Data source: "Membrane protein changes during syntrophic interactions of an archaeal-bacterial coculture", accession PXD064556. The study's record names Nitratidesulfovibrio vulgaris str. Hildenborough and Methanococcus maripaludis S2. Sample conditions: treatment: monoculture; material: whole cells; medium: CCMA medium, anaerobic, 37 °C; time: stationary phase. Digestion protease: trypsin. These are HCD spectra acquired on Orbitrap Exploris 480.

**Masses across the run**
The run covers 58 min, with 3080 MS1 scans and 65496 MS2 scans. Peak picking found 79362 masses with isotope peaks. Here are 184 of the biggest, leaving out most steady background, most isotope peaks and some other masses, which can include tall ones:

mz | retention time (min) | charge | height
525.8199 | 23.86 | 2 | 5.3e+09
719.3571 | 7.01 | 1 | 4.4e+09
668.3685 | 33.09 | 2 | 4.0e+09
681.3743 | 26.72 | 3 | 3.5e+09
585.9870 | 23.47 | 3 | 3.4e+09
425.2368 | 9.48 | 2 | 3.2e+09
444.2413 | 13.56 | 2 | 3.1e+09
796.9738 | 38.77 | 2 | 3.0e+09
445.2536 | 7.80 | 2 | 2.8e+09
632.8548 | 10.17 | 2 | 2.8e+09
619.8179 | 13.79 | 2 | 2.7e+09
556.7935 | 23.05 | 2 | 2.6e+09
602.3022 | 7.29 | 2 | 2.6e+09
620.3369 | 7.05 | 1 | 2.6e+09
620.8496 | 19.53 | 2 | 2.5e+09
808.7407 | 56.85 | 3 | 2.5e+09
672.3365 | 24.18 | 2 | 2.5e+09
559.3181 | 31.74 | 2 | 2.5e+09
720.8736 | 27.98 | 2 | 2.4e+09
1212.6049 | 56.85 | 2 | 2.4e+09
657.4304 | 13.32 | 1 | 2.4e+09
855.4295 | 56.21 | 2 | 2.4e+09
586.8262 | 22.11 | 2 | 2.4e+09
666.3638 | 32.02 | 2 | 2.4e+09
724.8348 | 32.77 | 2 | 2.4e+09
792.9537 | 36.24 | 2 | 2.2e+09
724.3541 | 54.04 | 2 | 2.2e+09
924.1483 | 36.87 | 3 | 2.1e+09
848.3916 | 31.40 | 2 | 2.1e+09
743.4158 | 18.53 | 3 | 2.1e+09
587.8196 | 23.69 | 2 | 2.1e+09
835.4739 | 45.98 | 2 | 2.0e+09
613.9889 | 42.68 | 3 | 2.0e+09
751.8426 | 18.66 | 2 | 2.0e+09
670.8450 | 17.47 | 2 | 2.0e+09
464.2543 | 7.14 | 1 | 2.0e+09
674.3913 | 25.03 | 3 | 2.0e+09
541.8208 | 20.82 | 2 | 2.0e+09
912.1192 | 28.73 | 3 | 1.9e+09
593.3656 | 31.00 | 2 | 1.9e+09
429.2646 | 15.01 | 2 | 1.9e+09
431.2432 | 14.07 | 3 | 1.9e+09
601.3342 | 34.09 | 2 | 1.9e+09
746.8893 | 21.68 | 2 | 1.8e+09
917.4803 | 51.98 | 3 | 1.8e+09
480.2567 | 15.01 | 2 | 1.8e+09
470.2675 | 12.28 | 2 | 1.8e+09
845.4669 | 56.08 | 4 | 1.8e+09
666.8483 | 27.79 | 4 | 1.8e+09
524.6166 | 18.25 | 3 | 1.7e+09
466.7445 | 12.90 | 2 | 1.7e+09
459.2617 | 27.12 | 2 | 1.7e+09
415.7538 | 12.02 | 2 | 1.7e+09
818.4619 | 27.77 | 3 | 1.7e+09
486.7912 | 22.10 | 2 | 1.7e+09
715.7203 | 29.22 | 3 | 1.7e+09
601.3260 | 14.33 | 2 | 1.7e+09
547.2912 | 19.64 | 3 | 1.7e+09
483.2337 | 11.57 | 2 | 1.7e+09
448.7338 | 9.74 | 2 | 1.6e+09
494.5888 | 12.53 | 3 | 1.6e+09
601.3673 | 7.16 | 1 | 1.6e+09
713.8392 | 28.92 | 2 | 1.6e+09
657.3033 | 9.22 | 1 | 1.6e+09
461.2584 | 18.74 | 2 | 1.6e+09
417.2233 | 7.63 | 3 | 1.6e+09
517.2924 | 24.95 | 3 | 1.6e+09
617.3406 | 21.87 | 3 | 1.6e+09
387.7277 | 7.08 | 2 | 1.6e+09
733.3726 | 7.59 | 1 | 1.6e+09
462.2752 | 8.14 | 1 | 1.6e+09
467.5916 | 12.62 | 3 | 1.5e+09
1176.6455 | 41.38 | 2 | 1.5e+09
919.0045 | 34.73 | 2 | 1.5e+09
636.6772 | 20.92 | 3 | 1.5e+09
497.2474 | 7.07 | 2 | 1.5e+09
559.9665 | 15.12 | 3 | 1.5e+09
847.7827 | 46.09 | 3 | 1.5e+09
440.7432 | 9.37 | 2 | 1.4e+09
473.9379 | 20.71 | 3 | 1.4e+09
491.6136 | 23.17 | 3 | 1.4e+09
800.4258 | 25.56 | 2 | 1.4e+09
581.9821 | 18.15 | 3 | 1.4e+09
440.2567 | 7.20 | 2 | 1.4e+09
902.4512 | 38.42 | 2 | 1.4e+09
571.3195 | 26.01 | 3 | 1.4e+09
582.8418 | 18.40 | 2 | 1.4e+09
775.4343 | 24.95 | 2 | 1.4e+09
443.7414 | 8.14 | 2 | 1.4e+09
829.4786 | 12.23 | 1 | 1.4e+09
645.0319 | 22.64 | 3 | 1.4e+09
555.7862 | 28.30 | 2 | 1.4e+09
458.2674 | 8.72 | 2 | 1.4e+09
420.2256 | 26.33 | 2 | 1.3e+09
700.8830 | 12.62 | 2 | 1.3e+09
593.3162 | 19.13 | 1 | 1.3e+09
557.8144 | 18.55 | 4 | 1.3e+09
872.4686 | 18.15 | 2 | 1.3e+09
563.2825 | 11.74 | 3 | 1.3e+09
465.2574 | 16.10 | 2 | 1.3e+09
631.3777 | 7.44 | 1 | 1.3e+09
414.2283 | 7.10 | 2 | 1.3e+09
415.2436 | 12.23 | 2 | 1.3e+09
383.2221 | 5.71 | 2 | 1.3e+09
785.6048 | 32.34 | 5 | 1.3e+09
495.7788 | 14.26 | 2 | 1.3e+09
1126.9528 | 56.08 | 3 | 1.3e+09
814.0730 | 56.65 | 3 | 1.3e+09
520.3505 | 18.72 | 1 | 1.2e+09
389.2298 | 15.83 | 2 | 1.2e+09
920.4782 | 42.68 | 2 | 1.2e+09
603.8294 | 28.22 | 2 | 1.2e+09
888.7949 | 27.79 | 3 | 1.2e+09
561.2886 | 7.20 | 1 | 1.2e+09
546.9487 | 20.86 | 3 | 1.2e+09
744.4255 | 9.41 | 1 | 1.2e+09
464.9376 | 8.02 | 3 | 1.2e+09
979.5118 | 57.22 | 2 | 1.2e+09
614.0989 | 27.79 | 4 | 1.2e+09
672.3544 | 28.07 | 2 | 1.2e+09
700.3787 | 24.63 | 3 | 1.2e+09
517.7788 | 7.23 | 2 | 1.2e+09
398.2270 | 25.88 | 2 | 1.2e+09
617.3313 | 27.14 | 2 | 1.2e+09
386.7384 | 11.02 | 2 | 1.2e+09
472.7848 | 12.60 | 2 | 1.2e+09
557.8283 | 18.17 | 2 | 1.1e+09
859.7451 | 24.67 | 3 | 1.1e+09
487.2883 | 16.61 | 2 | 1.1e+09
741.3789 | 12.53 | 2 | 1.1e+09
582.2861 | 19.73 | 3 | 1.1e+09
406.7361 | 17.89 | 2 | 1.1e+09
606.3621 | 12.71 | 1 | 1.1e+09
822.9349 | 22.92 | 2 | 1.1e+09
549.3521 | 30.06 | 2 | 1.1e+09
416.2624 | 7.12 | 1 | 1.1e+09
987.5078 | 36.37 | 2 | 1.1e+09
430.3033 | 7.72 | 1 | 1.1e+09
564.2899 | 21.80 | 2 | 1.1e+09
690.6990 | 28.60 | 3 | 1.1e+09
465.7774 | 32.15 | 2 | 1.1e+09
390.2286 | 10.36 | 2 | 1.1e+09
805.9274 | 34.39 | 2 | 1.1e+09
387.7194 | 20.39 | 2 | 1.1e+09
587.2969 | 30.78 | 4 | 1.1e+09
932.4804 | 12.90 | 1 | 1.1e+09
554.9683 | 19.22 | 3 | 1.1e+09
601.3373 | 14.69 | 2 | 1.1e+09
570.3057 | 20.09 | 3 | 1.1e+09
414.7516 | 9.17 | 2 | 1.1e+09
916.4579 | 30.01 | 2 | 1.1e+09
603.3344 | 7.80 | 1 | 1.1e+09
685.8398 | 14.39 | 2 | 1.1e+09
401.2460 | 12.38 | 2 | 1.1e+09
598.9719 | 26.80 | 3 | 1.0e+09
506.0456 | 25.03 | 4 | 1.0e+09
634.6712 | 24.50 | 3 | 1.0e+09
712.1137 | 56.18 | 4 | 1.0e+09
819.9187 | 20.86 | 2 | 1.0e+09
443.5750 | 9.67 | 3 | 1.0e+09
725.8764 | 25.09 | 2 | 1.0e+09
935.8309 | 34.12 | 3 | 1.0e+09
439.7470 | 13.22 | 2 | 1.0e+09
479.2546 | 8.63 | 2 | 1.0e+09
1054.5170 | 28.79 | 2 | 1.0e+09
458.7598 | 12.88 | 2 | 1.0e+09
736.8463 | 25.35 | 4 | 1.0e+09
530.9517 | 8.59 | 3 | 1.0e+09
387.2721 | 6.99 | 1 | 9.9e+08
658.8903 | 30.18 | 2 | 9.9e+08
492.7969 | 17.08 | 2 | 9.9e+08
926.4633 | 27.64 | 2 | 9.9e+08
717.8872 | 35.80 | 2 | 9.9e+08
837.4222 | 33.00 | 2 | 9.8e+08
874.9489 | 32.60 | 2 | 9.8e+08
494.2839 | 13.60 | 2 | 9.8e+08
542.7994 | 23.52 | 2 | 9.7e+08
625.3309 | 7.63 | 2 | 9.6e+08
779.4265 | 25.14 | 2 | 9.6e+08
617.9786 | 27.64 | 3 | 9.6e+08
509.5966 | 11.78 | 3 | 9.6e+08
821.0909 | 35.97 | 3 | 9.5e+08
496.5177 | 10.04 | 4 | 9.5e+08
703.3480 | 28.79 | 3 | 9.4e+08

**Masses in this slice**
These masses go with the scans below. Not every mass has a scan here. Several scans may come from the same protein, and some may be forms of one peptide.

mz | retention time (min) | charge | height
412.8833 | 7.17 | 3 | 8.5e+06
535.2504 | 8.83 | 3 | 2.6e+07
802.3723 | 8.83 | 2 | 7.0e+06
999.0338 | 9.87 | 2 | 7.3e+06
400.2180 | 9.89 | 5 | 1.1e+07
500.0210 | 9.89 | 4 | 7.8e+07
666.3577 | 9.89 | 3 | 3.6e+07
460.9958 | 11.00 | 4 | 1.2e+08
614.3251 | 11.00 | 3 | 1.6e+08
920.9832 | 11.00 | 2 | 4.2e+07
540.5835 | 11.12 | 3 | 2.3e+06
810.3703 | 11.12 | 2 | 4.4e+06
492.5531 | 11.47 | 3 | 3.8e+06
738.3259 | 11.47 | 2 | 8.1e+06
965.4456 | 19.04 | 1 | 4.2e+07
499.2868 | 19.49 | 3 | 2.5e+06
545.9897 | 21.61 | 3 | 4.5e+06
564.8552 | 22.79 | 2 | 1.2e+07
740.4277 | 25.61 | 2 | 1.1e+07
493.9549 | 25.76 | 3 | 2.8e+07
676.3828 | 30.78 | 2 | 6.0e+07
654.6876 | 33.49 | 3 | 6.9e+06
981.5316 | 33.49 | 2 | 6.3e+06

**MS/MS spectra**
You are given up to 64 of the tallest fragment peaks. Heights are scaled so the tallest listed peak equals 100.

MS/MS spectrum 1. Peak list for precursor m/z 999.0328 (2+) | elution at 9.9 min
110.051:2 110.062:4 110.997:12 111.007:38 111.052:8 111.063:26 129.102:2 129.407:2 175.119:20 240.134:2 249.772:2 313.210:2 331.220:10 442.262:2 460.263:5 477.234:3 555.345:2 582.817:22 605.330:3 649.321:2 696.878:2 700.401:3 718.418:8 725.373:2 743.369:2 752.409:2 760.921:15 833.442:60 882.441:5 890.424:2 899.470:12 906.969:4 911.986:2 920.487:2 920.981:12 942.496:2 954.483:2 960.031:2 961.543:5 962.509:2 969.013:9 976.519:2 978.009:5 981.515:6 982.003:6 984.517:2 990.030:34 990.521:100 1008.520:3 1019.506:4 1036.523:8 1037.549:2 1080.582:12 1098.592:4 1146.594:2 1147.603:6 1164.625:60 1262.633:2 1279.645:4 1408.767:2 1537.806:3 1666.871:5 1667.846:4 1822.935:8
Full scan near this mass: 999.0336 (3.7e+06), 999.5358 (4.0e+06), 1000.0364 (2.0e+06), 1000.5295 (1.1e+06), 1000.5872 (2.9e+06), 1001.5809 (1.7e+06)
Peak labels: y1 (175.119), y2-18 (313.210), y2 (331.220), y3 (460.263), b4 (477.234), y9^2 (582.817), b5 (605.330), y11^2 (696.878), b6-18 (700.401), b6 (718.418), y12-17^2 (752.409), y12^2 (760.921), b7 (833.442), y7-17 (882.441), y7 (899.470), y14^2 (906.969), b15^2 (911.986), y15^2 (942.496), b8 (961.543), p-18^2 (990.030), p-17^2 (990.521), y8-17 (1019.506), y8 (1036.523), b9-18 (1080.582), b9 (1098.592), y9-18 (1146.594), y9-17 (1147.603), y9 (1164.625), y10-17 (1262.633), y10 (1279.645), b12 (1408.767), b13 (1537.806), b14 (1666.871), b15 (1822.935)
Match: IAYEKLDKHPVNEERR
Assignment confidence: 0.99

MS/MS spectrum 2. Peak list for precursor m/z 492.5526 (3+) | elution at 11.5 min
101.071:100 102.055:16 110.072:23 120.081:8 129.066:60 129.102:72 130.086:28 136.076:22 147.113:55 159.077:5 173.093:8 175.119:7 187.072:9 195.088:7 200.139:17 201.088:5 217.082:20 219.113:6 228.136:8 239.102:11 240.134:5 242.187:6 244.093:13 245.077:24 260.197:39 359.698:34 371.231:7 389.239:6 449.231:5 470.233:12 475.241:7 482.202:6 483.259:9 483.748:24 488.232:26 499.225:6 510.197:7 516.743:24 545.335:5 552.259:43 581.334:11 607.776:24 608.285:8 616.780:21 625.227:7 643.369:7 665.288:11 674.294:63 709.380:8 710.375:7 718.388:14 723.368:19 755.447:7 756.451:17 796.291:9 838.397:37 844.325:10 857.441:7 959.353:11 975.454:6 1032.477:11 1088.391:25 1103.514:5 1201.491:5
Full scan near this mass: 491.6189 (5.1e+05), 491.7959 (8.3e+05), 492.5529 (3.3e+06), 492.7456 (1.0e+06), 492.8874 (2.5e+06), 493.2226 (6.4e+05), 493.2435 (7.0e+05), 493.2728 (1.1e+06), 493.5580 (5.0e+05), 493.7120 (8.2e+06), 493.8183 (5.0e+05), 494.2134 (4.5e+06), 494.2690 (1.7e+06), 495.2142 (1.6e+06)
Peak labels: a2 (101.071), Imm-E (102.055), Imm-H (110.072), b2 (129.066), y1-18 (129.102), y1-17 (130.086), Imm-Y (136.076), y1 (147.113), int(AD-28) (159.077), int(EA-28) (173.093), int(AD) (187.072), int(GH) (195.088), int(EA) (201.088), int(DE-28) (217.082), y2-18 (242.187), b3 (244.093), int(DE) (245.077), y2 (260.197), y3-18 (371.231), y3 (389.239), y8^2 (488.232), y9^2 (516.743), y10^2 (552.259), y11-18^2 (607.776), y11^2 (616.780), y12-18^2 (665.288), y12^2 (674.294), y6 (723.368), y7 (838.397), y8 (975.454), y9 (1032.477), y10 (1103.514)
Match: GADEAGHDGNYELK
Assignment confidence: 0.99

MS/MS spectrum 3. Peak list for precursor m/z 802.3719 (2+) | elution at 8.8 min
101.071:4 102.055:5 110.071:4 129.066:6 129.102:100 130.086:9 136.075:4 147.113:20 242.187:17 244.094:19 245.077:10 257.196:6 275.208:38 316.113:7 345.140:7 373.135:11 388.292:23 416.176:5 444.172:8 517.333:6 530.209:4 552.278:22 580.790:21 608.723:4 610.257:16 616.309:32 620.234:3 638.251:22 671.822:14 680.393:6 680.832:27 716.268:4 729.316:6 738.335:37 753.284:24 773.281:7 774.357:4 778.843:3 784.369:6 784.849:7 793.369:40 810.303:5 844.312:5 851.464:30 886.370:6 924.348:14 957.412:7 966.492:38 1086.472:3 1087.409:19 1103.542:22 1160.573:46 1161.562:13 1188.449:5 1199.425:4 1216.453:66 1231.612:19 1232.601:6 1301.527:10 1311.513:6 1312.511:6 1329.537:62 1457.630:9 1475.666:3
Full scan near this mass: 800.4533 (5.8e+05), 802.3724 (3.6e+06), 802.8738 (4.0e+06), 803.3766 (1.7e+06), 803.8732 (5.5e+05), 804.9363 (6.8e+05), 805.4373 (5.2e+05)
Relative to scan 2, this peptide measures about 128.09 Da heavier. Shared peaks include that scan's b2, b3 and y1. Moved by the same mass: scan 2's y2 to 388.292 (y3 here), y3 to 517.333 (y4 here), y6 to 851.464 (y7 here), y7 to 966.492 (y8 here), y8 to 1103.542 (y9 here).
Peak labels: a2 (101.071), Imm-E (102.055), Imm-H (110.071), b2 (129.066), y1-18 (129.102), y1-17 (130.086), Imm-Y (136.075), y1 (147.113), int(LK) (242.187), b3 (244.094), int(DE) (245.077), y2-18 (257.196), y2 (275.208), int(ADE) (316.113), a4 (345.140), b4 (373.135), y3 (388.292), a5 (416.176), b5 (444.172), y4 (517.333), y9^2 (552.278), y10^2 (580.790), b12^2 (608.723), a7 (610.257), y11^2 (616.309), b7 (638.251), y12-18^2 (671.822), y5 (680.393), y12^2 (680.832), b14^2 (729.316), y13^2 (738.335), b8 (753.284), p-18^2 (793.369), b9 (810.303), y7 (851.464), b10 (924.348), y8 (966.492), b11 (1087.409), y9 (1103.542), y10 (1160.573), b12-17 (1199.425), b12 (1216.453), y11 (1231.612), b13-18 (1311.513), b13-17 (1312.511), b13 (1329.537), b14 (1457.630), y13 (1475.666)
Match: GADEAGHDGNYELKK
Assignment confidence: 0.99

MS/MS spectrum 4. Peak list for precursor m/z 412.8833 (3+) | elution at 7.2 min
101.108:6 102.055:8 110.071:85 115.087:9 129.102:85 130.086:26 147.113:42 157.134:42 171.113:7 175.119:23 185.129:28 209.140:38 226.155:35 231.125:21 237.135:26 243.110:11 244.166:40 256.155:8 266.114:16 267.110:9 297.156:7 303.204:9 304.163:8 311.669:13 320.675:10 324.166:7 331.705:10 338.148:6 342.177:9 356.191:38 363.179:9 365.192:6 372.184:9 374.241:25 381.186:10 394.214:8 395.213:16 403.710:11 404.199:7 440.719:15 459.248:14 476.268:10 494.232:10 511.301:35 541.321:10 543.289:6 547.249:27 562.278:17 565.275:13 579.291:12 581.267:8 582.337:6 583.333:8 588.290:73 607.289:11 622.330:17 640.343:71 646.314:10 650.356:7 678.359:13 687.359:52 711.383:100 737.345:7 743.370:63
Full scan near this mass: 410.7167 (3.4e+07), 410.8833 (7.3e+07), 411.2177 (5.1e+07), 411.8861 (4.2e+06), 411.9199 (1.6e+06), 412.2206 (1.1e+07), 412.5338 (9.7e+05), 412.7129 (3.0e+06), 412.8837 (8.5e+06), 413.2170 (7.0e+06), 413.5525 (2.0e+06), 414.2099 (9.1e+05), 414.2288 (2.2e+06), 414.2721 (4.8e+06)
Peak labels: Imm-K (101.108), Imm-E (102.055), Imm-H (110.071), y1 (175.119), y2 (304.163), y6-18^2 (363.179), y6^2 (372.184), b7-17^2 (394.214), y7^2 (440.719), b4-18 (476.268), y4 (547.249), y9^2 (562.278), y5 (646.314), y6 (743.370)
Match: LDKHPVNEER
Assignment confidence: 0.99
Likely also present: LAEHAGVK (2+, m/z 412.74): y1 (147.113), b2 (185.129), y3 (303.204), y4 (374.241), y5 (511.301), b6 (579.291), y6 (640.343), b7 (678.359), y7 (711.383)

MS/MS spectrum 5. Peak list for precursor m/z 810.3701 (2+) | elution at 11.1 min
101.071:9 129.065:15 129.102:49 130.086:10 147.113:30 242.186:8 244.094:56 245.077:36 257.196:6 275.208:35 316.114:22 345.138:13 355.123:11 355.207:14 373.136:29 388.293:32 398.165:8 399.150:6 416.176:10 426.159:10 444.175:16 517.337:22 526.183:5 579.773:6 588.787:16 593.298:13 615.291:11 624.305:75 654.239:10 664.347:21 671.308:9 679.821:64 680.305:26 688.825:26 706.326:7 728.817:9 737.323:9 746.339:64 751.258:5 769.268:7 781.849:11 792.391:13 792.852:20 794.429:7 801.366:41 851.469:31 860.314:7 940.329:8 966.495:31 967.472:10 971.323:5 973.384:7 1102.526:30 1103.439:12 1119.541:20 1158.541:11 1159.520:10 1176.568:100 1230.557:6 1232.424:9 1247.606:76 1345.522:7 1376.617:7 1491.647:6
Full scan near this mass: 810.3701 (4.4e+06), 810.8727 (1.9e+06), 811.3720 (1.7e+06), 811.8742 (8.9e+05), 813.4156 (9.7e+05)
Relative to scan 3, this peptide measures about 16.00 Da heavier. The peaks in common include scan 3's b4, b5, y1, y2, y3, y4, y7 and y8. Shifted by that mass: that scan's b7 to 654.239, b8 to 769.268, b10 to 940.329, b12 to 1232.424, b13 to 1345.522.
Peak labels: a2 (101.071), b2 (129.065), y1-18 (129.102), y1-17 (130.086), y1 (147.113), int(LK) (242.186), b3 (244.094), int(DE) (245.077), y2-18 (257.196), y2 (275.208), int(ADE) (316.114), a4 (345.138), b4-18 (355.123), b4 (373.136), y3 (388.293), a5 (416.176), b5-18 (426.159), b5 (444.175), y4 (517.337), y10-18^2 (579.773), y10^2 (588.787), y11-18^2 (615.291), y11^2 (624.305), b7 (654.239), y12-18^2 (679.821), y12-17^2 (680.305), y12^2 (688.825), b14^2 (737.323), y13^2 (746.339), b8-18 (751.258), b8 (769.268), y14^2 (781.849), y6 (794.429), p-18^2 (801.366), y7 (851.469), b10 (940.329), y8 (966.495), y9-17 (1102.526), y9 (1119.541), y10-18 (1158.541), y10-17 (1159.520), y10 (1176.568), y11-17 (1230.557), b12 (1232.424), y11 (1247.606), b13 (1345.522), y12 (1376.617), y13 (1491.647)
Match: GADEAGH(+15.99)DGNYELKK
Assignment confidence: 0.90

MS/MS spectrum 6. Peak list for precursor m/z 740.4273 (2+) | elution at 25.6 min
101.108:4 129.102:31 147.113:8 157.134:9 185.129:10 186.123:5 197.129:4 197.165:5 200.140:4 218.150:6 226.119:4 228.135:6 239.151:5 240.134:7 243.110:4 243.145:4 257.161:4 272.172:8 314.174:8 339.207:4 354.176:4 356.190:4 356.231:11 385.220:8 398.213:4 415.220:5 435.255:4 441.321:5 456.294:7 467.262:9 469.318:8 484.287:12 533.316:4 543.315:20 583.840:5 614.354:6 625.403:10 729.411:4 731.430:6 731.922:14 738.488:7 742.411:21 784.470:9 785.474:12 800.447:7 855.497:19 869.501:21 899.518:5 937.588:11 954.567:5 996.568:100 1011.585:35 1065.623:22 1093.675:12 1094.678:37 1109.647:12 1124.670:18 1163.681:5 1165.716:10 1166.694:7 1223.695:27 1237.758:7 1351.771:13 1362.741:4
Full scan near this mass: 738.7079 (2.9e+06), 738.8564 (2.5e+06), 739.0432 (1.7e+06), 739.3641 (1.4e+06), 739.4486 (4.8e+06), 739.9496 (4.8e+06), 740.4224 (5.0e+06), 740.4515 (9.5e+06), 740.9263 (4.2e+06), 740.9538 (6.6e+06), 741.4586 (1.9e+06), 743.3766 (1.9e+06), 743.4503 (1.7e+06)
Peak labels: a1 (101.108), b2-18 (239.151), b2-17 (240.134), b2 (257.161), y2 (272.172), b3-17 (354.176), a4 (456.294), b4-17 (467.262), b4 (484.287), y6 (729.411), p-18^2 (731.430), p-17^2 (731.922), y7 (800.447), y8 (899.518), y9 (996.568), y10 (1109.647), y11 (1223.695), y12 (1351.771)
Match: KQNLPVANMIVPR
Assignment confidence: 0.99

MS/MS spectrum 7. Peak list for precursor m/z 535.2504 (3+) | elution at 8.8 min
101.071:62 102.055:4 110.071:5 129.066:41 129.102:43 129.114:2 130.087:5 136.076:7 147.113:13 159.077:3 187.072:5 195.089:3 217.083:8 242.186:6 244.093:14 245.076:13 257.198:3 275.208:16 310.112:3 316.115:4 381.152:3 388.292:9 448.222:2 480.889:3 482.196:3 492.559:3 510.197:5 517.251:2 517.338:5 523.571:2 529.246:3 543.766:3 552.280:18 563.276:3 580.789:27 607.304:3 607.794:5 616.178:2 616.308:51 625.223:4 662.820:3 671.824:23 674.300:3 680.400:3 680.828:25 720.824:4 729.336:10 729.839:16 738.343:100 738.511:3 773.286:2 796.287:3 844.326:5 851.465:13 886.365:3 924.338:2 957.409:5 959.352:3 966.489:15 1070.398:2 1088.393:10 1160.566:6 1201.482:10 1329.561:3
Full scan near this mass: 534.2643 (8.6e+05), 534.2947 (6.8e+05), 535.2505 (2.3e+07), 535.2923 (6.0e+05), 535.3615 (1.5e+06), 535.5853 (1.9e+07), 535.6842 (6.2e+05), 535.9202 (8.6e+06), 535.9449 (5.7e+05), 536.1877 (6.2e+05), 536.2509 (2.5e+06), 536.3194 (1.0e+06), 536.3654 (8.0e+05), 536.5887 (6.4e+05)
The same neutral mass as scan 3, in a different charge state and at about the same time. The peaks in common include that scan's y7, y8, y9^2, y10, y10^2, y11^2, y12^2 and y13^2.
Peak labels: a2 (101.071), Imm-E (102.055), Imm-H (110.071), b2 (129.066), y1-18 (129.102), y1-17 (130.087), Imm-Y (136.076), y1 (147.113), int(AD-28) (159.077), int(AD) (187.072), int(GH) (195.089), int(DE-28) (217.083), int(LK) (242.186), b3 (244.093), int(DE) (245.076), y2-18 (257.198), y2 (275.208), int(GHD) (310.112), int(ADE) (316.115), int(AGHD) (381.152), y3 (388.292), y4 (517.338), p-18^3 (529.246), y9-17^2 (543.766), y9^2 (552.280), y10^2 (580.789), y11-18^2 (607.304), y11-17^2 (607.794), y11^2 (616.308), y12-18^2 (671.824), y5 (680.400), y12^2 (680.828), y13-18^2 (729.336), y13-18^2 13C (729.839), y13^2 (738.343), y7 (851.465), b10 (924.338), y8 (966.489), y10 (1160.566)
Match: GADEAGHDGNYELKK
Assignment confidence: 0.99

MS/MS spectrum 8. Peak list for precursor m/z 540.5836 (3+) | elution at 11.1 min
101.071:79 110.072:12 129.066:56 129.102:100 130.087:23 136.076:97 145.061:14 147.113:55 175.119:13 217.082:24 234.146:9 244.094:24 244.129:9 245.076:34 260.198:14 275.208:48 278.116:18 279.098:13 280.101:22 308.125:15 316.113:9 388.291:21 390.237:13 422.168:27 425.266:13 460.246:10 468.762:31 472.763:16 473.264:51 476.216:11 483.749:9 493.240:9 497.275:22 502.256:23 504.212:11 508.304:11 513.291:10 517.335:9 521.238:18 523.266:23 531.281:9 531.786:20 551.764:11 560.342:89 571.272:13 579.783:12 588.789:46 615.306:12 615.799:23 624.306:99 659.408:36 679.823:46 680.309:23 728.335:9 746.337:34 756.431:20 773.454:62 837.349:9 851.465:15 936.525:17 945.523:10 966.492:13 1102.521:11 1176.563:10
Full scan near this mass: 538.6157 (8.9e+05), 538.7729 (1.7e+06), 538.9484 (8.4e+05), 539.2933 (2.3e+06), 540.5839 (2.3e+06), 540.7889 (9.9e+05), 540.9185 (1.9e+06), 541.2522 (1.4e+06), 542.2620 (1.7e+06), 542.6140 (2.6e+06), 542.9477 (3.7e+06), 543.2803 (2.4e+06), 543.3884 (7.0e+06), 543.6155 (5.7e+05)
The same neutral mass as scan 5, in a different charge state and at about the same time. Shared peaks include scan 5's y3, y4, y7, y8, y10, y10^2, y11^2 and y13^2.
Peak labels: a2 (101.071), Imm-H (110.072), b2 (129.066), y1-18 (129.102), y1-17 (130.087), Imm-Y (136.076), y1 (147.113), int(DE-28) (217.082), b3 (244.094), int(DE) (245.076), y2 (275.208), int(NY) (278.116), int(ADE) (316.113), y3 (388.291), y8^2 (483.749), y4 (517.335), y9-17^2 (551.764), y10-18^2 (579.783), y10^2 (588.789), y11-18^2 (615.306), y11^2 (624.306), y12-18^2 (679.823), y12-17^2 (680.309), y13^2 (746.337), y7 (851.465), y8 (966.492), y9-17 (1102.521), y10 (1176.563)
Match: GADEAGH(+15.99)DGNYELKK
Assignment confidence: 0.75
Other contenders: anything else, 0.25

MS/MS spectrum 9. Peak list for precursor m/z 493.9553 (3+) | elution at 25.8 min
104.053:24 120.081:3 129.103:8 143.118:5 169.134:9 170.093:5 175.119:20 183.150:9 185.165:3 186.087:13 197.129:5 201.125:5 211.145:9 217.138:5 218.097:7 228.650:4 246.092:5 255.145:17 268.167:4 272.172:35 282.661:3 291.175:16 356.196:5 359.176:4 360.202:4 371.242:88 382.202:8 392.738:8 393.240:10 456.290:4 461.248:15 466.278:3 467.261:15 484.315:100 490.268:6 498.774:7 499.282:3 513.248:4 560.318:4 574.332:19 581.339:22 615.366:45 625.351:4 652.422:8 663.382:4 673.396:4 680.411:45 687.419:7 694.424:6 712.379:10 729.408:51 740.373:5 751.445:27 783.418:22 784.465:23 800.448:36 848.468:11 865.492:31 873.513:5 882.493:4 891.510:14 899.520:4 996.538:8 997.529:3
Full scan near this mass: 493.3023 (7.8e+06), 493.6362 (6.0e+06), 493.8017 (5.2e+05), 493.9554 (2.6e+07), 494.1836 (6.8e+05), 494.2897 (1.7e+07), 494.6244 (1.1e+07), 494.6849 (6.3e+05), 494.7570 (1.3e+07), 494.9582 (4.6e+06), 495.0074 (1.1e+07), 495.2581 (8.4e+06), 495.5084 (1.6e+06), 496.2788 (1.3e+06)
The same neutral mass as scan 6, in a different charge state and at about the same time. The peaks in common include scan 6's y2, y6, y7 and y8.
Peak labels: Imm-M (104.053), b2-18^2 (120.081), int(PV-28) (169.134), y1 (175.119), int(LP-28) (183.150), int(AN) (186.087), int(PV) (197.129), int(LP) (211.145), int(NM-28) (218.097), int(NM) (246.092), y2-17 (255.145), int(PVA) (268.167), y2 (272.172), b5-17^2 (282.661), b5^2 (291.175), int(QNL) (356.196), int(NMI) (359.176), y3 (371.242), b4-18 (466.278), b4-17 (467.261), y9-17^2 (490.268), b9^2 (498.774), int(PVANM) (513.248), b5 (581.339), y5 (615.366), b6-17 (663.382), b6 (680.411), y6-17 (712.379), y6 (729.408), b7 (751.445), y7-17 (783.418), y7 (800.448), b8-17 (848.468), b8 (865.492), y8-17 (882.493), y8 (899.520), b9 (996.538)
Match: KQNLPVANMIVPR
Assignment confidence: 0.99
Likely also present: GKQAPVIPLITGQR (3+, m/z 493.30): y3 (360.202), y4 (461.248), y5 (574.332), y6 (687.419), b7 (694.424), y7 (784.465)

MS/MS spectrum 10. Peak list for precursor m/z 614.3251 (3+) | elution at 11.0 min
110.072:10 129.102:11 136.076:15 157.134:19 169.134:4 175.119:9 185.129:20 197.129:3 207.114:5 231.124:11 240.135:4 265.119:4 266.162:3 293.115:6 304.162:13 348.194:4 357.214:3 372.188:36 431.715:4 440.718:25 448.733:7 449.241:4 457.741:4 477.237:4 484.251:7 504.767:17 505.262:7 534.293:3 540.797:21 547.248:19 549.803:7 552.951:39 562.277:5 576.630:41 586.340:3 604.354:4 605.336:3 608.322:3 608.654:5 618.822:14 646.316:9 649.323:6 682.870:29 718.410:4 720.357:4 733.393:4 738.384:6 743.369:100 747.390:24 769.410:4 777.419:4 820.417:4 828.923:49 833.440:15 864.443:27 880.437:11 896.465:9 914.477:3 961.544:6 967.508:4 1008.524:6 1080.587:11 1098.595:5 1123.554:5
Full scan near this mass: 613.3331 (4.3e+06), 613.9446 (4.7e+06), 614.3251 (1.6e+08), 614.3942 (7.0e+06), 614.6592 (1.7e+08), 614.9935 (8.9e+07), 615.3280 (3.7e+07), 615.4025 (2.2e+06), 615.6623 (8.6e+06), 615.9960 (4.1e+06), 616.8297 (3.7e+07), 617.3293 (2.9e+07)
Compared with scan 1, the neutral mass is about 156.10 Da lighter. The peaks in common include scan 1's b4, b5, b6, b7, b8, b9 and y1. Shifted by that mass, divided by the ion's charge: that scan's y3 to 304.162 (y2 here), y7 to 743.369 (y6 here), y8 to 880.437 (y7 here), y9 to 1008.524 (y8 here), y9^2 to 504.767 (y8^2 here).
Peak labels: Imm-H (110.072), Imm-Y (136.076), a2 (157.134), int(PV-28) (169.134), y1 (175.119), b2 (185.129), int(PV) (197.129), y4-18^2 (265.119), int(KH) (266.162), int(YE) (293.115), y2 (304.162), b3 (348.194), int(KLD) (357.214), y6^2 (372.188), y7-18^2 (431.715), y7^2 (440.718), a4 (449.241), b4 (477.237), y8^2 (504.767), int(YEKL) (534.293), b9-18^2 (540.797), y4 (547.248), b9^2 (549.803), y13^3 (552.951), y9^2 (562.277), y14^3 (576.630), b5 (605.336), p-18^3 (608.322), p-17^3 (608.654), y10^2 (618.822), y5 (646.316), y11^2 (682.870), b6 (718.410), y12-18^2 (738.384), y6 (743.369), y12^2 (747.390), b13^2 (769.410), y13-17^2 (820.417), y13^2 (828.923), b7 (833.440), y14^2 (864.443), y7 (880.437), b8 (961.544), y8 (1008.524), b9-18 (1080.587), b9 (1098.595), y9 (1123.554)
Match: IAYEKLDKHPVNEER
Assignment confidence: 0.99

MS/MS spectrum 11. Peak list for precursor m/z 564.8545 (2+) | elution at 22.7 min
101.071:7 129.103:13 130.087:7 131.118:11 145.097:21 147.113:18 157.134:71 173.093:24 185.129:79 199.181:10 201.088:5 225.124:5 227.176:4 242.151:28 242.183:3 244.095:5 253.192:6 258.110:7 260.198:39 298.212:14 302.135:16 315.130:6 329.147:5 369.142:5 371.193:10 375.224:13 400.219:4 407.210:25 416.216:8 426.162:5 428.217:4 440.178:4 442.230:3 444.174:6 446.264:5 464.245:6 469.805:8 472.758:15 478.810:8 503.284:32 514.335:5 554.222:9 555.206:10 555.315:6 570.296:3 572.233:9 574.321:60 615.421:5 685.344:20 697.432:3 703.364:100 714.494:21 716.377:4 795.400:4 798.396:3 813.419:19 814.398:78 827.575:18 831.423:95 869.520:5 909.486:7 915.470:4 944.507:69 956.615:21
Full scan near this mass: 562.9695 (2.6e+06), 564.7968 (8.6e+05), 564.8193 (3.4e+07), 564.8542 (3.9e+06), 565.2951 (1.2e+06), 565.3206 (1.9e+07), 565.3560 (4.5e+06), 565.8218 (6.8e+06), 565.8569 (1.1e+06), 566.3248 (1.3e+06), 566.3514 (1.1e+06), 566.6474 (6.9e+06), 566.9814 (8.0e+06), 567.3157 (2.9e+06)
Peak labels: y1-18 (129.103), y1-17 (130.087), a2 (145.097), y1 (147.113), b2 (173.093), y2 (260.198), b3 (302.135), y8-18^2 (469.805), y8^2 (478.810), y9^2 (514.335), y5 (615.421), y6 (714.494), y7 (827.575), b8 (869.520), y8 (956.615)
Match: TAEIVNKLLK
Assignment confidence: 0.99

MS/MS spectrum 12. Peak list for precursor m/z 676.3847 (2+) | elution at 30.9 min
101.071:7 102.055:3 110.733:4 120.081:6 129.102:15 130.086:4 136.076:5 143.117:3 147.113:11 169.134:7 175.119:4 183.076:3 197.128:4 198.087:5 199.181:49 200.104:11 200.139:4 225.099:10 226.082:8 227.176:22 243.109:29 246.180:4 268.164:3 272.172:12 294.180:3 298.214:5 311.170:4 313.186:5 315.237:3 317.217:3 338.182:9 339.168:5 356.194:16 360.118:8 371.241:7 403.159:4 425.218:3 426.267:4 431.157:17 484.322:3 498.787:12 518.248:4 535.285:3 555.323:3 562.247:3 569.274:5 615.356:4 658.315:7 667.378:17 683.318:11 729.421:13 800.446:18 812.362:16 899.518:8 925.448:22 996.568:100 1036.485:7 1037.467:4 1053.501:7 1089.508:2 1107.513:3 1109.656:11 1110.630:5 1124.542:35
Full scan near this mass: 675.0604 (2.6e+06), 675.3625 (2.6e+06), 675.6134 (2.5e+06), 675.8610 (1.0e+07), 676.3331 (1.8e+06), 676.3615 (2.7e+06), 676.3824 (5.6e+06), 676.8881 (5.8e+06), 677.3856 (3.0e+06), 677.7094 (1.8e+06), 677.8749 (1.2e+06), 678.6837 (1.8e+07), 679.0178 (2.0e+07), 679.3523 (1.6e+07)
Compared with scan 6, the neutral mass is about 128.09 Da lighter. The peaks in common include that scan's y2, y7, y8, y9 and y10. Shifted by that mass: scan 6's b4 to 356.194 (b3 here).
Peak labels: a1 (101.071), int(PV-28) (169.134), y1 (175.119), int(PV) (197.128), b2-18 (225.099), b2-17 (226.082), b2 (243.109), int(PVA) (268.164), y2 (272.172), b3-18 (338.182), b3-17 (339.168), b3 (356.194), y3 (371.241), y4 (484.322), y9^2 (498.787), b5-17 (535.285), y10^2 (555.323), p-18^2 (667.378), y7 (800.446), y8 (899.518), y9 (996.568), y10 (1109.656)
Match: QNLPVANMIVPR
Assignment confidence: 0.99

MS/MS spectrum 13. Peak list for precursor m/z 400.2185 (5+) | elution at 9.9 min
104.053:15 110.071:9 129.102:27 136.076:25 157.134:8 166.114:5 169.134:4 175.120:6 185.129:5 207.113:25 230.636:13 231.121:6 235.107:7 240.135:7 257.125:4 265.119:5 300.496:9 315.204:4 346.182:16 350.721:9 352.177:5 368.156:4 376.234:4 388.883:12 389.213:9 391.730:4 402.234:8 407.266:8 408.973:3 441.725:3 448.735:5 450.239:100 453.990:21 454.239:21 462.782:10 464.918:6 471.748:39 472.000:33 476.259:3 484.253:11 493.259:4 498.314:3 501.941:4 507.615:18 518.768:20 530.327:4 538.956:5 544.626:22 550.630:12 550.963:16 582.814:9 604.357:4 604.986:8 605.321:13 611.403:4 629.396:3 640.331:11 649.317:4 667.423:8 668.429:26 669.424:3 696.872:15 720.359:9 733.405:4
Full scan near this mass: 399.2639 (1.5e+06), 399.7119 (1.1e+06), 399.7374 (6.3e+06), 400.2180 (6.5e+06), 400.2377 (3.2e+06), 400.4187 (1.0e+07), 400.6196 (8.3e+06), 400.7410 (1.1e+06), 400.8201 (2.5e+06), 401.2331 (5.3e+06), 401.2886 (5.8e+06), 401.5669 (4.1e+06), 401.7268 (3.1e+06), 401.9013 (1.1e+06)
Same neutral mass as scan 1, at another charge and at about the same time. The peaks in common include that scan's y1, y9^2 and y11^2.
Peak labels: Imm-H (110.071), Imm-Y (136.076), a2 (157.134), y2^2 (166.114), y1 (175.120), b2 (185.129), int(AY-28) (207.113), y3^2 (230.636), int(AY) (235.107), y7^3 (300.496), y8^3 (346.182), y5^2 (352.177), y9^3 (388.883), y7-17^2 (441.725), y7^2 (450.239), y11^3 (464.918), y12^3 (507.615), y8^2 (518.768), y13^3 (550.630), y13^3 13C (550.963), y9^2 (582.814), y14^3 (604.986), y14^3 13C (605.321), y10^2 (640.331), y11^2 (696.872)
Match: IAYEKLDKHPVNEERR
Assignment confidence: 0.99

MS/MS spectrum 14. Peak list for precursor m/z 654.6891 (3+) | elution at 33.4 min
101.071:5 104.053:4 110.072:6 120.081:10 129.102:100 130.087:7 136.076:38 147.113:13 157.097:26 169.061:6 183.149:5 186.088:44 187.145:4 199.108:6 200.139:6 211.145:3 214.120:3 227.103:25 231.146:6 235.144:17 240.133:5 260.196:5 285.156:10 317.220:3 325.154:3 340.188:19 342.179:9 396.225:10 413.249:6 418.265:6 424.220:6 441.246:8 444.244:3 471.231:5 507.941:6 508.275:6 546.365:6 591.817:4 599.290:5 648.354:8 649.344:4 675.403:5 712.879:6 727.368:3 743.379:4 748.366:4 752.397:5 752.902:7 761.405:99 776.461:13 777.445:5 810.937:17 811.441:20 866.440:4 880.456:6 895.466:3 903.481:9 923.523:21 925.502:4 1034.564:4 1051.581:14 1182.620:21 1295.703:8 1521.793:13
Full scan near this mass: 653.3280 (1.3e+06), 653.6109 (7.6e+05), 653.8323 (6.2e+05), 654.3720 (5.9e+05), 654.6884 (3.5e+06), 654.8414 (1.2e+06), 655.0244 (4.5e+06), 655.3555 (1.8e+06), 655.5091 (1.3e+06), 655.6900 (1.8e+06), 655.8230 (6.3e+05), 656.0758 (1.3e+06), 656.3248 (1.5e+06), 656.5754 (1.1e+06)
Peak labels: Imm-Q (101.071), Imm-M (104.053), Imm-F (120.081), a2 (129.102), y1-17 (130.087), y1 (147.113), b2 (157.097), int(GQ) (186.088), int(PE-28) (199.108), b3 (214.120), int(PE) (227.103), y2 (260.196), int(VGQ) (285.156), y3 (317.220), b4-17 (325.154), int(PEI) (340.188), b4 (342.179), a5 (413.249), y4 (418.265), b5-17 (424.220), b5 (441.246), int(PEIM) (471.231), y5 (546.365), y10^2 (591.817), int(PEIMQ) (599.290), y11^2 (648.354), y6 (675.403), y12^2 (712.879), y13-18^2 (752.397), y13-17^2 (752.902), y13^2 (761.405), y7 (776.461), y14^2 (810.937), y14^2 13C (811.441), y16^2 (903.481), y8 (923.523), y9-17 (1034.564), y9 (1051.581), y10 (1182.620), y11 (1295.703), y13 (1521.793)
Match: GVGQVPEIMQFTEKTGLK
Assignment confidence: 0.99

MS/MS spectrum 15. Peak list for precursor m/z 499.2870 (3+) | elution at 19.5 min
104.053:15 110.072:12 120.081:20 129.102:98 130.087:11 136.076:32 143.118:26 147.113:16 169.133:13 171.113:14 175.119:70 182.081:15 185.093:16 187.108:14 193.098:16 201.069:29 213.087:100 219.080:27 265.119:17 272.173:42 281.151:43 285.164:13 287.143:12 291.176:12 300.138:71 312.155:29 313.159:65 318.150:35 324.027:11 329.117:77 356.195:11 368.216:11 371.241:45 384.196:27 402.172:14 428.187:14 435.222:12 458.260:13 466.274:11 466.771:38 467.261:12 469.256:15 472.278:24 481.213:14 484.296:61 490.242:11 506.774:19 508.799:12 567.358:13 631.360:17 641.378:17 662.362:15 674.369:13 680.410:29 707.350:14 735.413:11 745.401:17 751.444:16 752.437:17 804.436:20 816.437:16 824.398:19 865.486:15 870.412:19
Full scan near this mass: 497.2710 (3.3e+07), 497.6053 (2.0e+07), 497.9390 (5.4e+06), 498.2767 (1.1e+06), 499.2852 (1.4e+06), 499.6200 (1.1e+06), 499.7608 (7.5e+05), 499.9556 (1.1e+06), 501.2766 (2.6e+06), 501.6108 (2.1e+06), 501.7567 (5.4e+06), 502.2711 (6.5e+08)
Against scan 9, the neutral mass is about 16.00 Da heavier. The peaks in common include that scan's b5^2, b6, b7, b8, y1, y2 and y3. Moved by the same mass, divided by the ion's charge: scan 9's b9^2 to 506.774, y5 to 631.360, y6 to 745.401, y7 to 816.437.
Peak labels: Imm-M (104.053), b2-18^2 (120.081), y1 (175.119), y2 (272.173), b5^2 (291.176), int(QNL) (356.195), y3 (371.241), y8^2 (458.260), b4-18 (466.274), b4-17 (467.261), b4 (484.296), b9^2 (506.774), y5-64 (567.358), y5 (631.360), b6 (680.410), y6 (745.401), b7 (751.444), y7 (816.437), b8 (865.486)
Match: KQNLPVANM(+15.99)IVPR
Assignment confidence: 0.99

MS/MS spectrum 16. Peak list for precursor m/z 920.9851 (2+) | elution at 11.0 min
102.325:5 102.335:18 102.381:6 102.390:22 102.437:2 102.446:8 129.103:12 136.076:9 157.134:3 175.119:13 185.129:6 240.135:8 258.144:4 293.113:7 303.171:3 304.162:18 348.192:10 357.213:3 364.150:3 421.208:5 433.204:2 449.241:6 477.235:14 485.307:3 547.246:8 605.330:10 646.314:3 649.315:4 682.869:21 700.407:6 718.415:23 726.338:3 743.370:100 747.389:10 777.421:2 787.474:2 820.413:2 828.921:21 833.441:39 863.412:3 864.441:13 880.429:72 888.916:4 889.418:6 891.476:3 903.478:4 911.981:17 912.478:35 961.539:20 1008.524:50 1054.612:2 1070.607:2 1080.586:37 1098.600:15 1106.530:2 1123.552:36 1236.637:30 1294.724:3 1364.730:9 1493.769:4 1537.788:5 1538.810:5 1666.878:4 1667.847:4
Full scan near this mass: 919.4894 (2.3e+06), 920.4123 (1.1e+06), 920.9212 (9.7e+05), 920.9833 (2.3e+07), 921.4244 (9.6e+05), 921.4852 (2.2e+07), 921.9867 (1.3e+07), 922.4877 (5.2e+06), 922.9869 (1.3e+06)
The same neutral mass as scan 10, at another charge and at about the same time. Shared peaks include that scan's y6, y7, y8, y9, y11^2, y12^2, y13^2 and y14^2.
Peak labels: Imm-Y (136.076), a2 (157.134), y1 (175.119), b2 (185.129), int(EK-18) (240.135), int(EK) (258.144), int(YE) (293.113), y2 (304.162), b3 (348.192), int(KLD) (357.213), int(AYE) (364.150), int(YEK) (421.208), y3 (433.204), a4 (449.241), b4 (477.235), int(KLDK) (485.307), y4 (547.246), b5 (605.330), y5 (646.314), y11^2 (682.869), b6-18 (700.407), b6 (718.415), y6-17 (726.338), y6 (743.370), y12^2 (747.389), y13-17^2 (820.413), y13^2 (828.921), b7 (833.441), y14^2 (864.441), y7 (880.429), p-18^2 (911.981), p-17^2 (912.478), b8 (961.539), y8 (1008.524), a9 (1070.607), b9-18 (1080.586), b9 (1098.600), y9-17 (1106.530), y9 (1123.552), y10 (1236.637), b11 (1294.724), y11 (1364.730), y12 (1493.769)
Match: IAYEKLDKHPVNEER
Assignment confidence: 0.99

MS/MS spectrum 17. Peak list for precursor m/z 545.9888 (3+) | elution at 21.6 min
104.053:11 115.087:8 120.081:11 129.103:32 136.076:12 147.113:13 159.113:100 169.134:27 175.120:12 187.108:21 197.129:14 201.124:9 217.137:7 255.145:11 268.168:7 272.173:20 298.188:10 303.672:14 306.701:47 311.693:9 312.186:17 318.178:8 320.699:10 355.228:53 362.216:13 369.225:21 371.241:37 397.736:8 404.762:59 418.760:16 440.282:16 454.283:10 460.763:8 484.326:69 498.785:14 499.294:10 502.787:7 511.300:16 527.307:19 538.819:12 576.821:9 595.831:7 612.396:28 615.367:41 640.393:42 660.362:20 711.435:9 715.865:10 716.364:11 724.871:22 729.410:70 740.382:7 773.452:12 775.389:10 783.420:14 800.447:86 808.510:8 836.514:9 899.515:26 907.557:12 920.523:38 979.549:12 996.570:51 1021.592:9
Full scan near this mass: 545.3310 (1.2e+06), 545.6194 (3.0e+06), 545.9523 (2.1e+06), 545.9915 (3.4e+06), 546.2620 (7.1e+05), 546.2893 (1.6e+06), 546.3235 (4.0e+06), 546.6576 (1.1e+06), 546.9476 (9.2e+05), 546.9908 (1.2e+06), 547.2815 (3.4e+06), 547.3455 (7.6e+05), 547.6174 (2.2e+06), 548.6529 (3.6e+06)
Relative to scan 9, this peptide measures about 156.10 Da heavier. The peaks in common include scan 9's y1, y2, y3, y5, y6, y7 and y8. Shifted by that mass, divided by the ion's charge: scan 9's b5^2 to 369.225 (b6^2 here), b6 to 836.514 (b7 here), b7 to 907.557 (b8 here), b8 to 1021.592 (b9 here), b9^2 to 576.821 (b10^2 here).
Peak labels: Imm-M (104.053), int(PV-28) (169.134), y1 (175.120), int(PV) (197.129), y2-17 (255.145), int(PVA) (268.168), y2 (272.173), b5-18^2 (311.693), b5-17^2 (312.186), b5^2 (320.699), b6^2 (369.225), y3 (371.241), b7^2 (418.760), b8^2 (454.283), y4 (484.326), y9^2 (498.785), b9-17^2 (502.787), b9^2 (511.300), b4 (527.307), b10^2 (576.821), a5 (612.396), y5 (615.367), b5 (640.393), y6 (729.410), y7-17 (783.420), y7 (800.447), b7 (836.514), y8 (899.515), b8 (907.557), y9-17 (979.549), y9 (996.570), b9 (1021.592)
Match: RKQNLPVANMIVPR
Assignment confidence: 0.99

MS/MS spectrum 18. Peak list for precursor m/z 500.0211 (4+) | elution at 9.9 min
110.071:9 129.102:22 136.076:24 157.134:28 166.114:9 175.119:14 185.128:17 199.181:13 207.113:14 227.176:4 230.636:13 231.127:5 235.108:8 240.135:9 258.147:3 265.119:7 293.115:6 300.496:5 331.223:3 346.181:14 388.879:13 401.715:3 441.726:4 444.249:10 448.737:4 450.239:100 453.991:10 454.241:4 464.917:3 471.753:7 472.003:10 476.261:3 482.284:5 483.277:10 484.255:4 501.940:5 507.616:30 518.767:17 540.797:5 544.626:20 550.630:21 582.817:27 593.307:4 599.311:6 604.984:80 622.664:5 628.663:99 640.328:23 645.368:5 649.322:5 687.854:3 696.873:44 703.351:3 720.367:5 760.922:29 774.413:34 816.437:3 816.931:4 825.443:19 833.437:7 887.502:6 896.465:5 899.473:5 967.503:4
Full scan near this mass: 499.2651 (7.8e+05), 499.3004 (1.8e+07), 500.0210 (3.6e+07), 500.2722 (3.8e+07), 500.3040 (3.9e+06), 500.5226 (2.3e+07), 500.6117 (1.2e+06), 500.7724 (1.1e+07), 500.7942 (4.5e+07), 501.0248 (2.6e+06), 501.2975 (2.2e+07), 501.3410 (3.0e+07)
The same neutral mass as scan 13, at another charge and at about the same time. Recurring here: that scan's y9^2, y9^3, y10^2, y11^2, y11^3, y12^3, y13^3 and y14^3.
Peak labels: Imm-H (110.071), Imm-Y (136.076), a2 (157.134), y2^2 (166.114), y1 (175.119), b2 (185.128), int(AY-28) (207.113), y3^2 (230.636), int(AY) (235.108), int(EK-18) (240.135), int(EK) (258.147), int(YE-28) (265.119), int(YE) (293.115), y7^3 (300.496), y2 (331.223), y8^3 (346.181), y9^3 (388.879), y6^2 (401.715), y7-17^2 (441.726), y7^2 (450.239), y14^4 (453.991), y14^4 13C (454.241), y11^3 (464.917), y15^4 (471.753), y15^4 13C (472.003), y12^3 (507.616), y8^2 (518.767), b9-18^2 (540.797), y13^3 (550.630), y9^2 (582.817), y14^3 (604.984), y15^3 (628.663), y10^2 (640.328), y11^2 (696.873), y5 (703.351), y12^2 (760.922), y13-18^2 (816.437), y13-17^2 (816.931), y13^2 (825.443), b7 (833.437), y7 (899.473)
Match: IAYEKLDKHPVNEERR
Assignment confidence: 0.99

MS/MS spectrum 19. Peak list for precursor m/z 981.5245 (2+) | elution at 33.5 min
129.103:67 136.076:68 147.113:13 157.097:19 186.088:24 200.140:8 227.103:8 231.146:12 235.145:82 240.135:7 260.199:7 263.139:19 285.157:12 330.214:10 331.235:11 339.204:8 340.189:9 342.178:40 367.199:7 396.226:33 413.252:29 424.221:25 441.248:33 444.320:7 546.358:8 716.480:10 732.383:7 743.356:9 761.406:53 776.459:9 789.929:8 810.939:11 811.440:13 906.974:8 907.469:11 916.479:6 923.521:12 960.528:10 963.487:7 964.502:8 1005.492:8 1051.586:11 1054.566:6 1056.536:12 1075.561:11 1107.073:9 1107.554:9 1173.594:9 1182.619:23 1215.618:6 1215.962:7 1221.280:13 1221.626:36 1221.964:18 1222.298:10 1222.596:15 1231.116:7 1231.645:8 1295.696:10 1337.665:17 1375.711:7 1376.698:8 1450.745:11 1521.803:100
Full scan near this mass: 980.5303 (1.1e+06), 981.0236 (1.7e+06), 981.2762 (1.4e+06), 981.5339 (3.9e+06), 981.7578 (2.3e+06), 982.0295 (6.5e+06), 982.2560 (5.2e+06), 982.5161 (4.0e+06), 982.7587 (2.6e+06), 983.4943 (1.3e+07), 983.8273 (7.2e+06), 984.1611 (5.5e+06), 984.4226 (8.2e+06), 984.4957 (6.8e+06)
Same neutral mass as scan 14, in a different charge state and at about the same time. Shared peaks include that scan's y7, y8, y9, y10, y11, y13, y13^2 and y14^2.
Peak labels: a2 (129.103), y1 (147.113), b2 (157.097), y2 (260.199), int(VGQ) (285.157), int(PEI) (340.189), b4 (342.178), a5 (413.252), b5-17 (424.221), b5 (441.248), y5 (546.358), y13^2 (761.406), y7 (776.459), y14^2 (810.939), y14^2 13C (811.440), y8 (923.521), y9 (1051.586), y10 (1182.619), y11 (1295.696), y13 (1521.803)
Match: GVGQVPEIMQFTEKTGLK
Assignment confidence: 0.99

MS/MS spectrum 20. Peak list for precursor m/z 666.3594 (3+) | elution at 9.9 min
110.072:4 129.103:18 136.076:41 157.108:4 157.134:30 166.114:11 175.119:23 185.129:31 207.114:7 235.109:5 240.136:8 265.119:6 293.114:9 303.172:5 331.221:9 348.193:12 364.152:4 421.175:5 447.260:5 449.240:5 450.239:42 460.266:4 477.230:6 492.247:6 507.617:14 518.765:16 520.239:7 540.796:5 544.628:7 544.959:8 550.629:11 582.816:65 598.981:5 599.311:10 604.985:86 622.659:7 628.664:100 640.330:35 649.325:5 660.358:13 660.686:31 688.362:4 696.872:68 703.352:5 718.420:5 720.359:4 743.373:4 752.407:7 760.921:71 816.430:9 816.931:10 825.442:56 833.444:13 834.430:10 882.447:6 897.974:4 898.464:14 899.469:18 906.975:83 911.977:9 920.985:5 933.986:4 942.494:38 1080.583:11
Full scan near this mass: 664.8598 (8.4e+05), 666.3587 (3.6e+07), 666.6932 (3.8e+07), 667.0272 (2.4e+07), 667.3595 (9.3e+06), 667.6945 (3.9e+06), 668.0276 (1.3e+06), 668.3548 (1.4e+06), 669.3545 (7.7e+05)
The same neutral mass as scan 13, at another charge and at about the same time. Recurring here: that scan's y2^2, y7^2, y8^2, y9^2, y10^2, y11^2, y13^3 and y14^3.
Peak labels: Imm-H (110.072), Imm-Y (136.076), y1-18 (157.108), a2 (157.134), y2^2 (166.114), y1 (175.119), b2 (185.129), int(AY-28) (207.114), int(AY) (235.109), int(YE-28) (265.119), int(YE) (293.114), b5^2 (303.172), y2 (331.221), b3 (348.193), int(AYE) (364.152), a4 (449.240), y7^2 (450.239), y3 (460.266), b4 (477.230), int(AYEK) (492.247), y8^2 (518.765), b9-18^2 (540.796), y13^3 (550.629), y9^2 (582.816), y14^3 (604.985), y15^3 (628.664), y10^2 (640.330), p-18^3 (660.358), p-17^3 (660.686), y11-17^2 (688.362), y11^2 (696.872), y5 (703.352), b6 (718.420), y12-17^2 (752.407), y12^2 (760.921), y13-18^2 (816.430), y13-17^2 (816.931), y13^2 (825.442), b7 (833.444), y7-17 (882.447), y14-18^2 (897.974), y14-17^2 (898.464), y7 (899.469), y14^2 (906.975), b15^2 (911.977), y15-17^2 (933.986), y15^2 (942.494), b9-18 (1080.583)
Match: IAYEKLDKHPVNEERR
Assignment confidence: 0.99

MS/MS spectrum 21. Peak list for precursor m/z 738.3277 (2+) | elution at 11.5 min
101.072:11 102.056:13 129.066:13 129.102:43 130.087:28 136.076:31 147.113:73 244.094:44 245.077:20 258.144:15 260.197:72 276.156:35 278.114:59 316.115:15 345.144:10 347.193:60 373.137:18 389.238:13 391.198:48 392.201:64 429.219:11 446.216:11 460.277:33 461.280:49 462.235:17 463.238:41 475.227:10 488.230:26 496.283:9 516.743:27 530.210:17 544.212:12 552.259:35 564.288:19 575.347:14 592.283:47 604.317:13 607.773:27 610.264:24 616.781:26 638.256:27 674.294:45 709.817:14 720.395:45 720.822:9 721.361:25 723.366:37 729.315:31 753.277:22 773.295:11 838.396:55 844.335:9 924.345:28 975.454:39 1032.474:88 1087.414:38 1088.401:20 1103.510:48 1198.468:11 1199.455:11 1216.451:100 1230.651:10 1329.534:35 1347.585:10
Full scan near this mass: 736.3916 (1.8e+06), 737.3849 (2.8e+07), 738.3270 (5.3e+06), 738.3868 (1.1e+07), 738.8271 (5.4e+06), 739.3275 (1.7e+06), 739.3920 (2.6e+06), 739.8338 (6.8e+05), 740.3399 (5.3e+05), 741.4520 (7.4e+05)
The same neutral mass as scan 2, at another charge and at about the same time. The peaks in common include scan 2's y8, y8^2, y9, y9^2, y10, y10^2, y11^2 and y12^2.
Peak labels: a2 (101.072), Imm-E (102.056), b2 (129.066), y1-18 (129.102), y1-17 (130.087), Imm-Y (136.076), y1 (147.113), b3 (244.094), int(DE) (245.077), y2 (260.197), int(NY) (278.114), int(ADE) (316.115), b4 (373.137), y3 (389.238), y8^2 (488.230), y9^2 (516.743), b11^2 (544.212), y10^2 (552.259), y11-18^2 (607.773), y11^2 (616.781), b7 (638.256), y12^2 (674.294), y13^2 (709.817), y6 (723.366), p-18^2 (729.315), b8 (753.277), y7 (838.396), b10 (924.345), y8 (975.454), y9 (1032.474), b11 (1087.414), y10 (1103.510), b12 (1216.451), b13 (1329.534), y12 (1347.585)
Match: GADEAGHDGNYELK
Assignment confidence: 0.99

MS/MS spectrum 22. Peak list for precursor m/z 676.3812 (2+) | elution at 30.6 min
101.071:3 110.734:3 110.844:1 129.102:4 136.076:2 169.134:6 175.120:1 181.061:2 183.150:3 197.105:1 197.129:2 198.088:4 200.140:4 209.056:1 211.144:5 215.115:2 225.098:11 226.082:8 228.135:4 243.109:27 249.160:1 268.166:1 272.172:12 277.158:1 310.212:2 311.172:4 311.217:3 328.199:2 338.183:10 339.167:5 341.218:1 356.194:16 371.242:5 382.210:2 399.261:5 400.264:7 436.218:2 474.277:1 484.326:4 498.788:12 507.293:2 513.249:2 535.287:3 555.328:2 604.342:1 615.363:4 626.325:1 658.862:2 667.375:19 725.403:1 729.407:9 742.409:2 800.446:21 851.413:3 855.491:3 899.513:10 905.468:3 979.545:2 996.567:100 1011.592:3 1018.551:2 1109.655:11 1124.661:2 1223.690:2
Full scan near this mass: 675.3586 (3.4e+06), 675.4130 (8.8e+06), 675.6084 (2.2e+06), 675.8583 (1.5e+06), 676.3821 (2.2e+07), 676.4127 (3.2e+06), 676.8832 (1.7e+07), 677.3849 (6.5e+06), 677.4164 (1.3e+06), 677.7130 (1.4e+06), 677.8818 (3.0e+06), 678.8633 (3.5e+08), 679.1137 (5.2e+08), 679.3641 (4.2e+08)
The same precursor as scan 12 and at about the same time. The peaks in common include that scan's y3, y4, y7, y8, y9, y9^2, y10 and y10^2.
Peak labels: a1 (101.071), int(PV-28) (169.134), y1 (175.120), int(LP-28) (183.150), int(PV) (197.129), int(NL-28) (200.140), int(LP) (211.144), a2 (215.115), b2-18 (225.098), b2-17 (226.082), int(NL) (228.135), b2 (243.109), int(PVA) (268.166), y2 (272.172), int(LPV) (310.212), a3 (328.199), b3-18 (338.183), b3-17 (339.167), b3 (356.194), y3 (371.242), int(PVAN) (382.210), b4-17 (436.218), y4 (484.326), y9^2 (498.788), int(PVANM) (513.249), b5-17 (535.287), y10^2 (555.328), y5 (615.363), p-18^2 (667.375), y6 (729.407), y7 (800.446), b8-17 (851.413), y8 (899.513), y9-17 (979.545), y9 (996.567), y10 (1109.655), y11 (1223.690)
Match: QNLPVANMIVPR
Assignment confidence: 0.99

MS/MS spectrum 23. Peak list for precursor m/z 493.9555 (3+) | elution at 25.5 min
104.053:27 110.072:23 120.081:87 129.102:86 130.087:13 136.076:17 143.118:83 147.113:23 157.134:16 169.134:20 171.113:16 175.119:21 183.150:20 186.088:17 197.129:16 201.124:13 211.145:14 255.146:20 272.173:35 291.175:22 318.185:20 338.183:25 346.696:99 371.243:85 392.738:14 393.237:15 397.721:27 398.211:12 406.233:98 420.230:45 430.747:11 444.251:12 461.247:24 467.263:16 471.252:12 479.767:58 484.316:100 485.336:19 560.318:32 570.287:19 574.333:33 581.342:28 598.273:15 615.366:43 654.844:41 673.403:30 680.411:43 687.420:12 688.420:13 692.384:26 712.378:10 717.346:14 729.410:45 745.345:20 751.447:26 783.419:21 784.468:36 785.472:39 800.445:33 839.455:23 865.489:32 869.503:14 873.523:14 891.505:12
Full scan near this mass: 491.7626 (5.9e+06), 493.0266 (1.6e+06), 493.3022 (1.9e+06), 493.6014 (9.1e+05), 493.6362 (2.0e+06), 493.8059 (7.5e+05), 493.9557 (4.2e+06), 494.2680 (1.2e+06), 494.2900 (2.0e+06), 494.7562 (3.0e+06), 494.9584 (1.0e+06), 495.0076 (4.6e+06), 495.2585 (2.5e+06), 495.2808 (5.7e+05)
Same precursor as scan 9 and at about the same time. Shared peaks include scan 9's b7, b8, y1, y2, y3, y5, y6 and y7.
Peak labels: Imm-M (104.053), b2-18^2 (120.081), y1 (175.119), y2-17 (255.146), y2 (272.173), b5^2 (291.175), y3 (371.243), b4-17 (467.263), b5 (581.342), y5 (615.366), b6 (680.411), y6-17 (712.378), y6 (729.410), b7 (751.447), y7-17 (783.419), y7 (800.445), b8 (865.489)
Match: KQNLPVANMIVPR
Assignment confidence: 0.99
Likely also present: GKQAPVIPLITGQR (3+, m/z 493.30): y4 (461.247), y5 (574.333), y6 (687.420), y7 (784.468)

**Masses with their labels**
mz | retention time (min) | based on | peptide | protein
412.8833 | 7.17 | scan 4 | LDKHPVNEER | apgM
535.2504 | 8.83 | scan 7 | GADEAGHDGNYELKK | apgM
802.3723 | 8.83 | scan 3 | GADEAGHDGNYELKK | apgM
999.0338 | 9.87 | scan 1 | IAYEKLDKHPVNEERR | apgM
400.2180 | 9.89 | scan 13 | IAYEKLDKHPVNEERR | apgM
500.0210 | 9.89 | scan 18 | IAYEKLDKHPVNEERR | apgM
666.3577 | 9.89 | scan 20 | IAYEKLDKHPVNEERR | apgM
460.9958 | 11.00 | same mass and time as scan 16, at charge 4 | IAYEKLDKHPVNEER | apgM
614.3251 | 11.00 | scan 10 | IAYEKLDKHPVNEER | apgM
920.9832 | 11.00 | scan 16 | IAYEKLDKHPVNEER | apgM
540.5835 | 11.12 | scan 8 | GADEAGH(+15.99)DGNYELKK (uncertain) | apgM, if the peptide is right
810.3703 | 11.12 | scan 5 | GADEAGH(+15.99)DGNYELKK | apgM
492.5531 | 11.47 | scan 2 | GADEAGHDGNYELK | apgM
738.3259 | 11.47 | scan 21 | GADEAGHDGNYELK | apgM
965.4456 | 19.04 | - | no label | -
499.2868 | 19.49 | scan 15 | KQNLPVANM(+15.99)IVPR | apgM
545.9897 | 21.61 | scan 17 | RKQNLPVANMIVPR | apgM
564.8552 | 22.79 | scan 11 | TAEIVNKLLK | apgM
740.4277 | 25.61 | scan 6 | KQNLPVANMIVPR | apgM
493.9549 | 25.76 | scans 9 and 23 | KQNLPVANMIVPR | apgM
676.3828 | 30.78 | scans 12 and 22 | QNLPVANMIVPR | apgM
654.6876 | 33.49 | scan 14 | GVGQVPEIMQFTEKTGLK | apgM
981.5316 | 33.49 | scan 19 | GVGQVPEIMQFTEKTGLK | apgM

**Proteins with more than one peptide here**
- Scans 1, 2, 3, 4, 5, 6, 7, 9, 10, 11, 12, 13, 14, 15, 16, 17, 18, 19, 20, 21, 22 and 23: 10 peptides of 2,3-bisphosphoglycerate-independent phosphoglycerate mutase (apgM, Q6LXB3). These scans cover residues 183-239 and 297-311 of its 406 residues. Scan 8 may belong here too.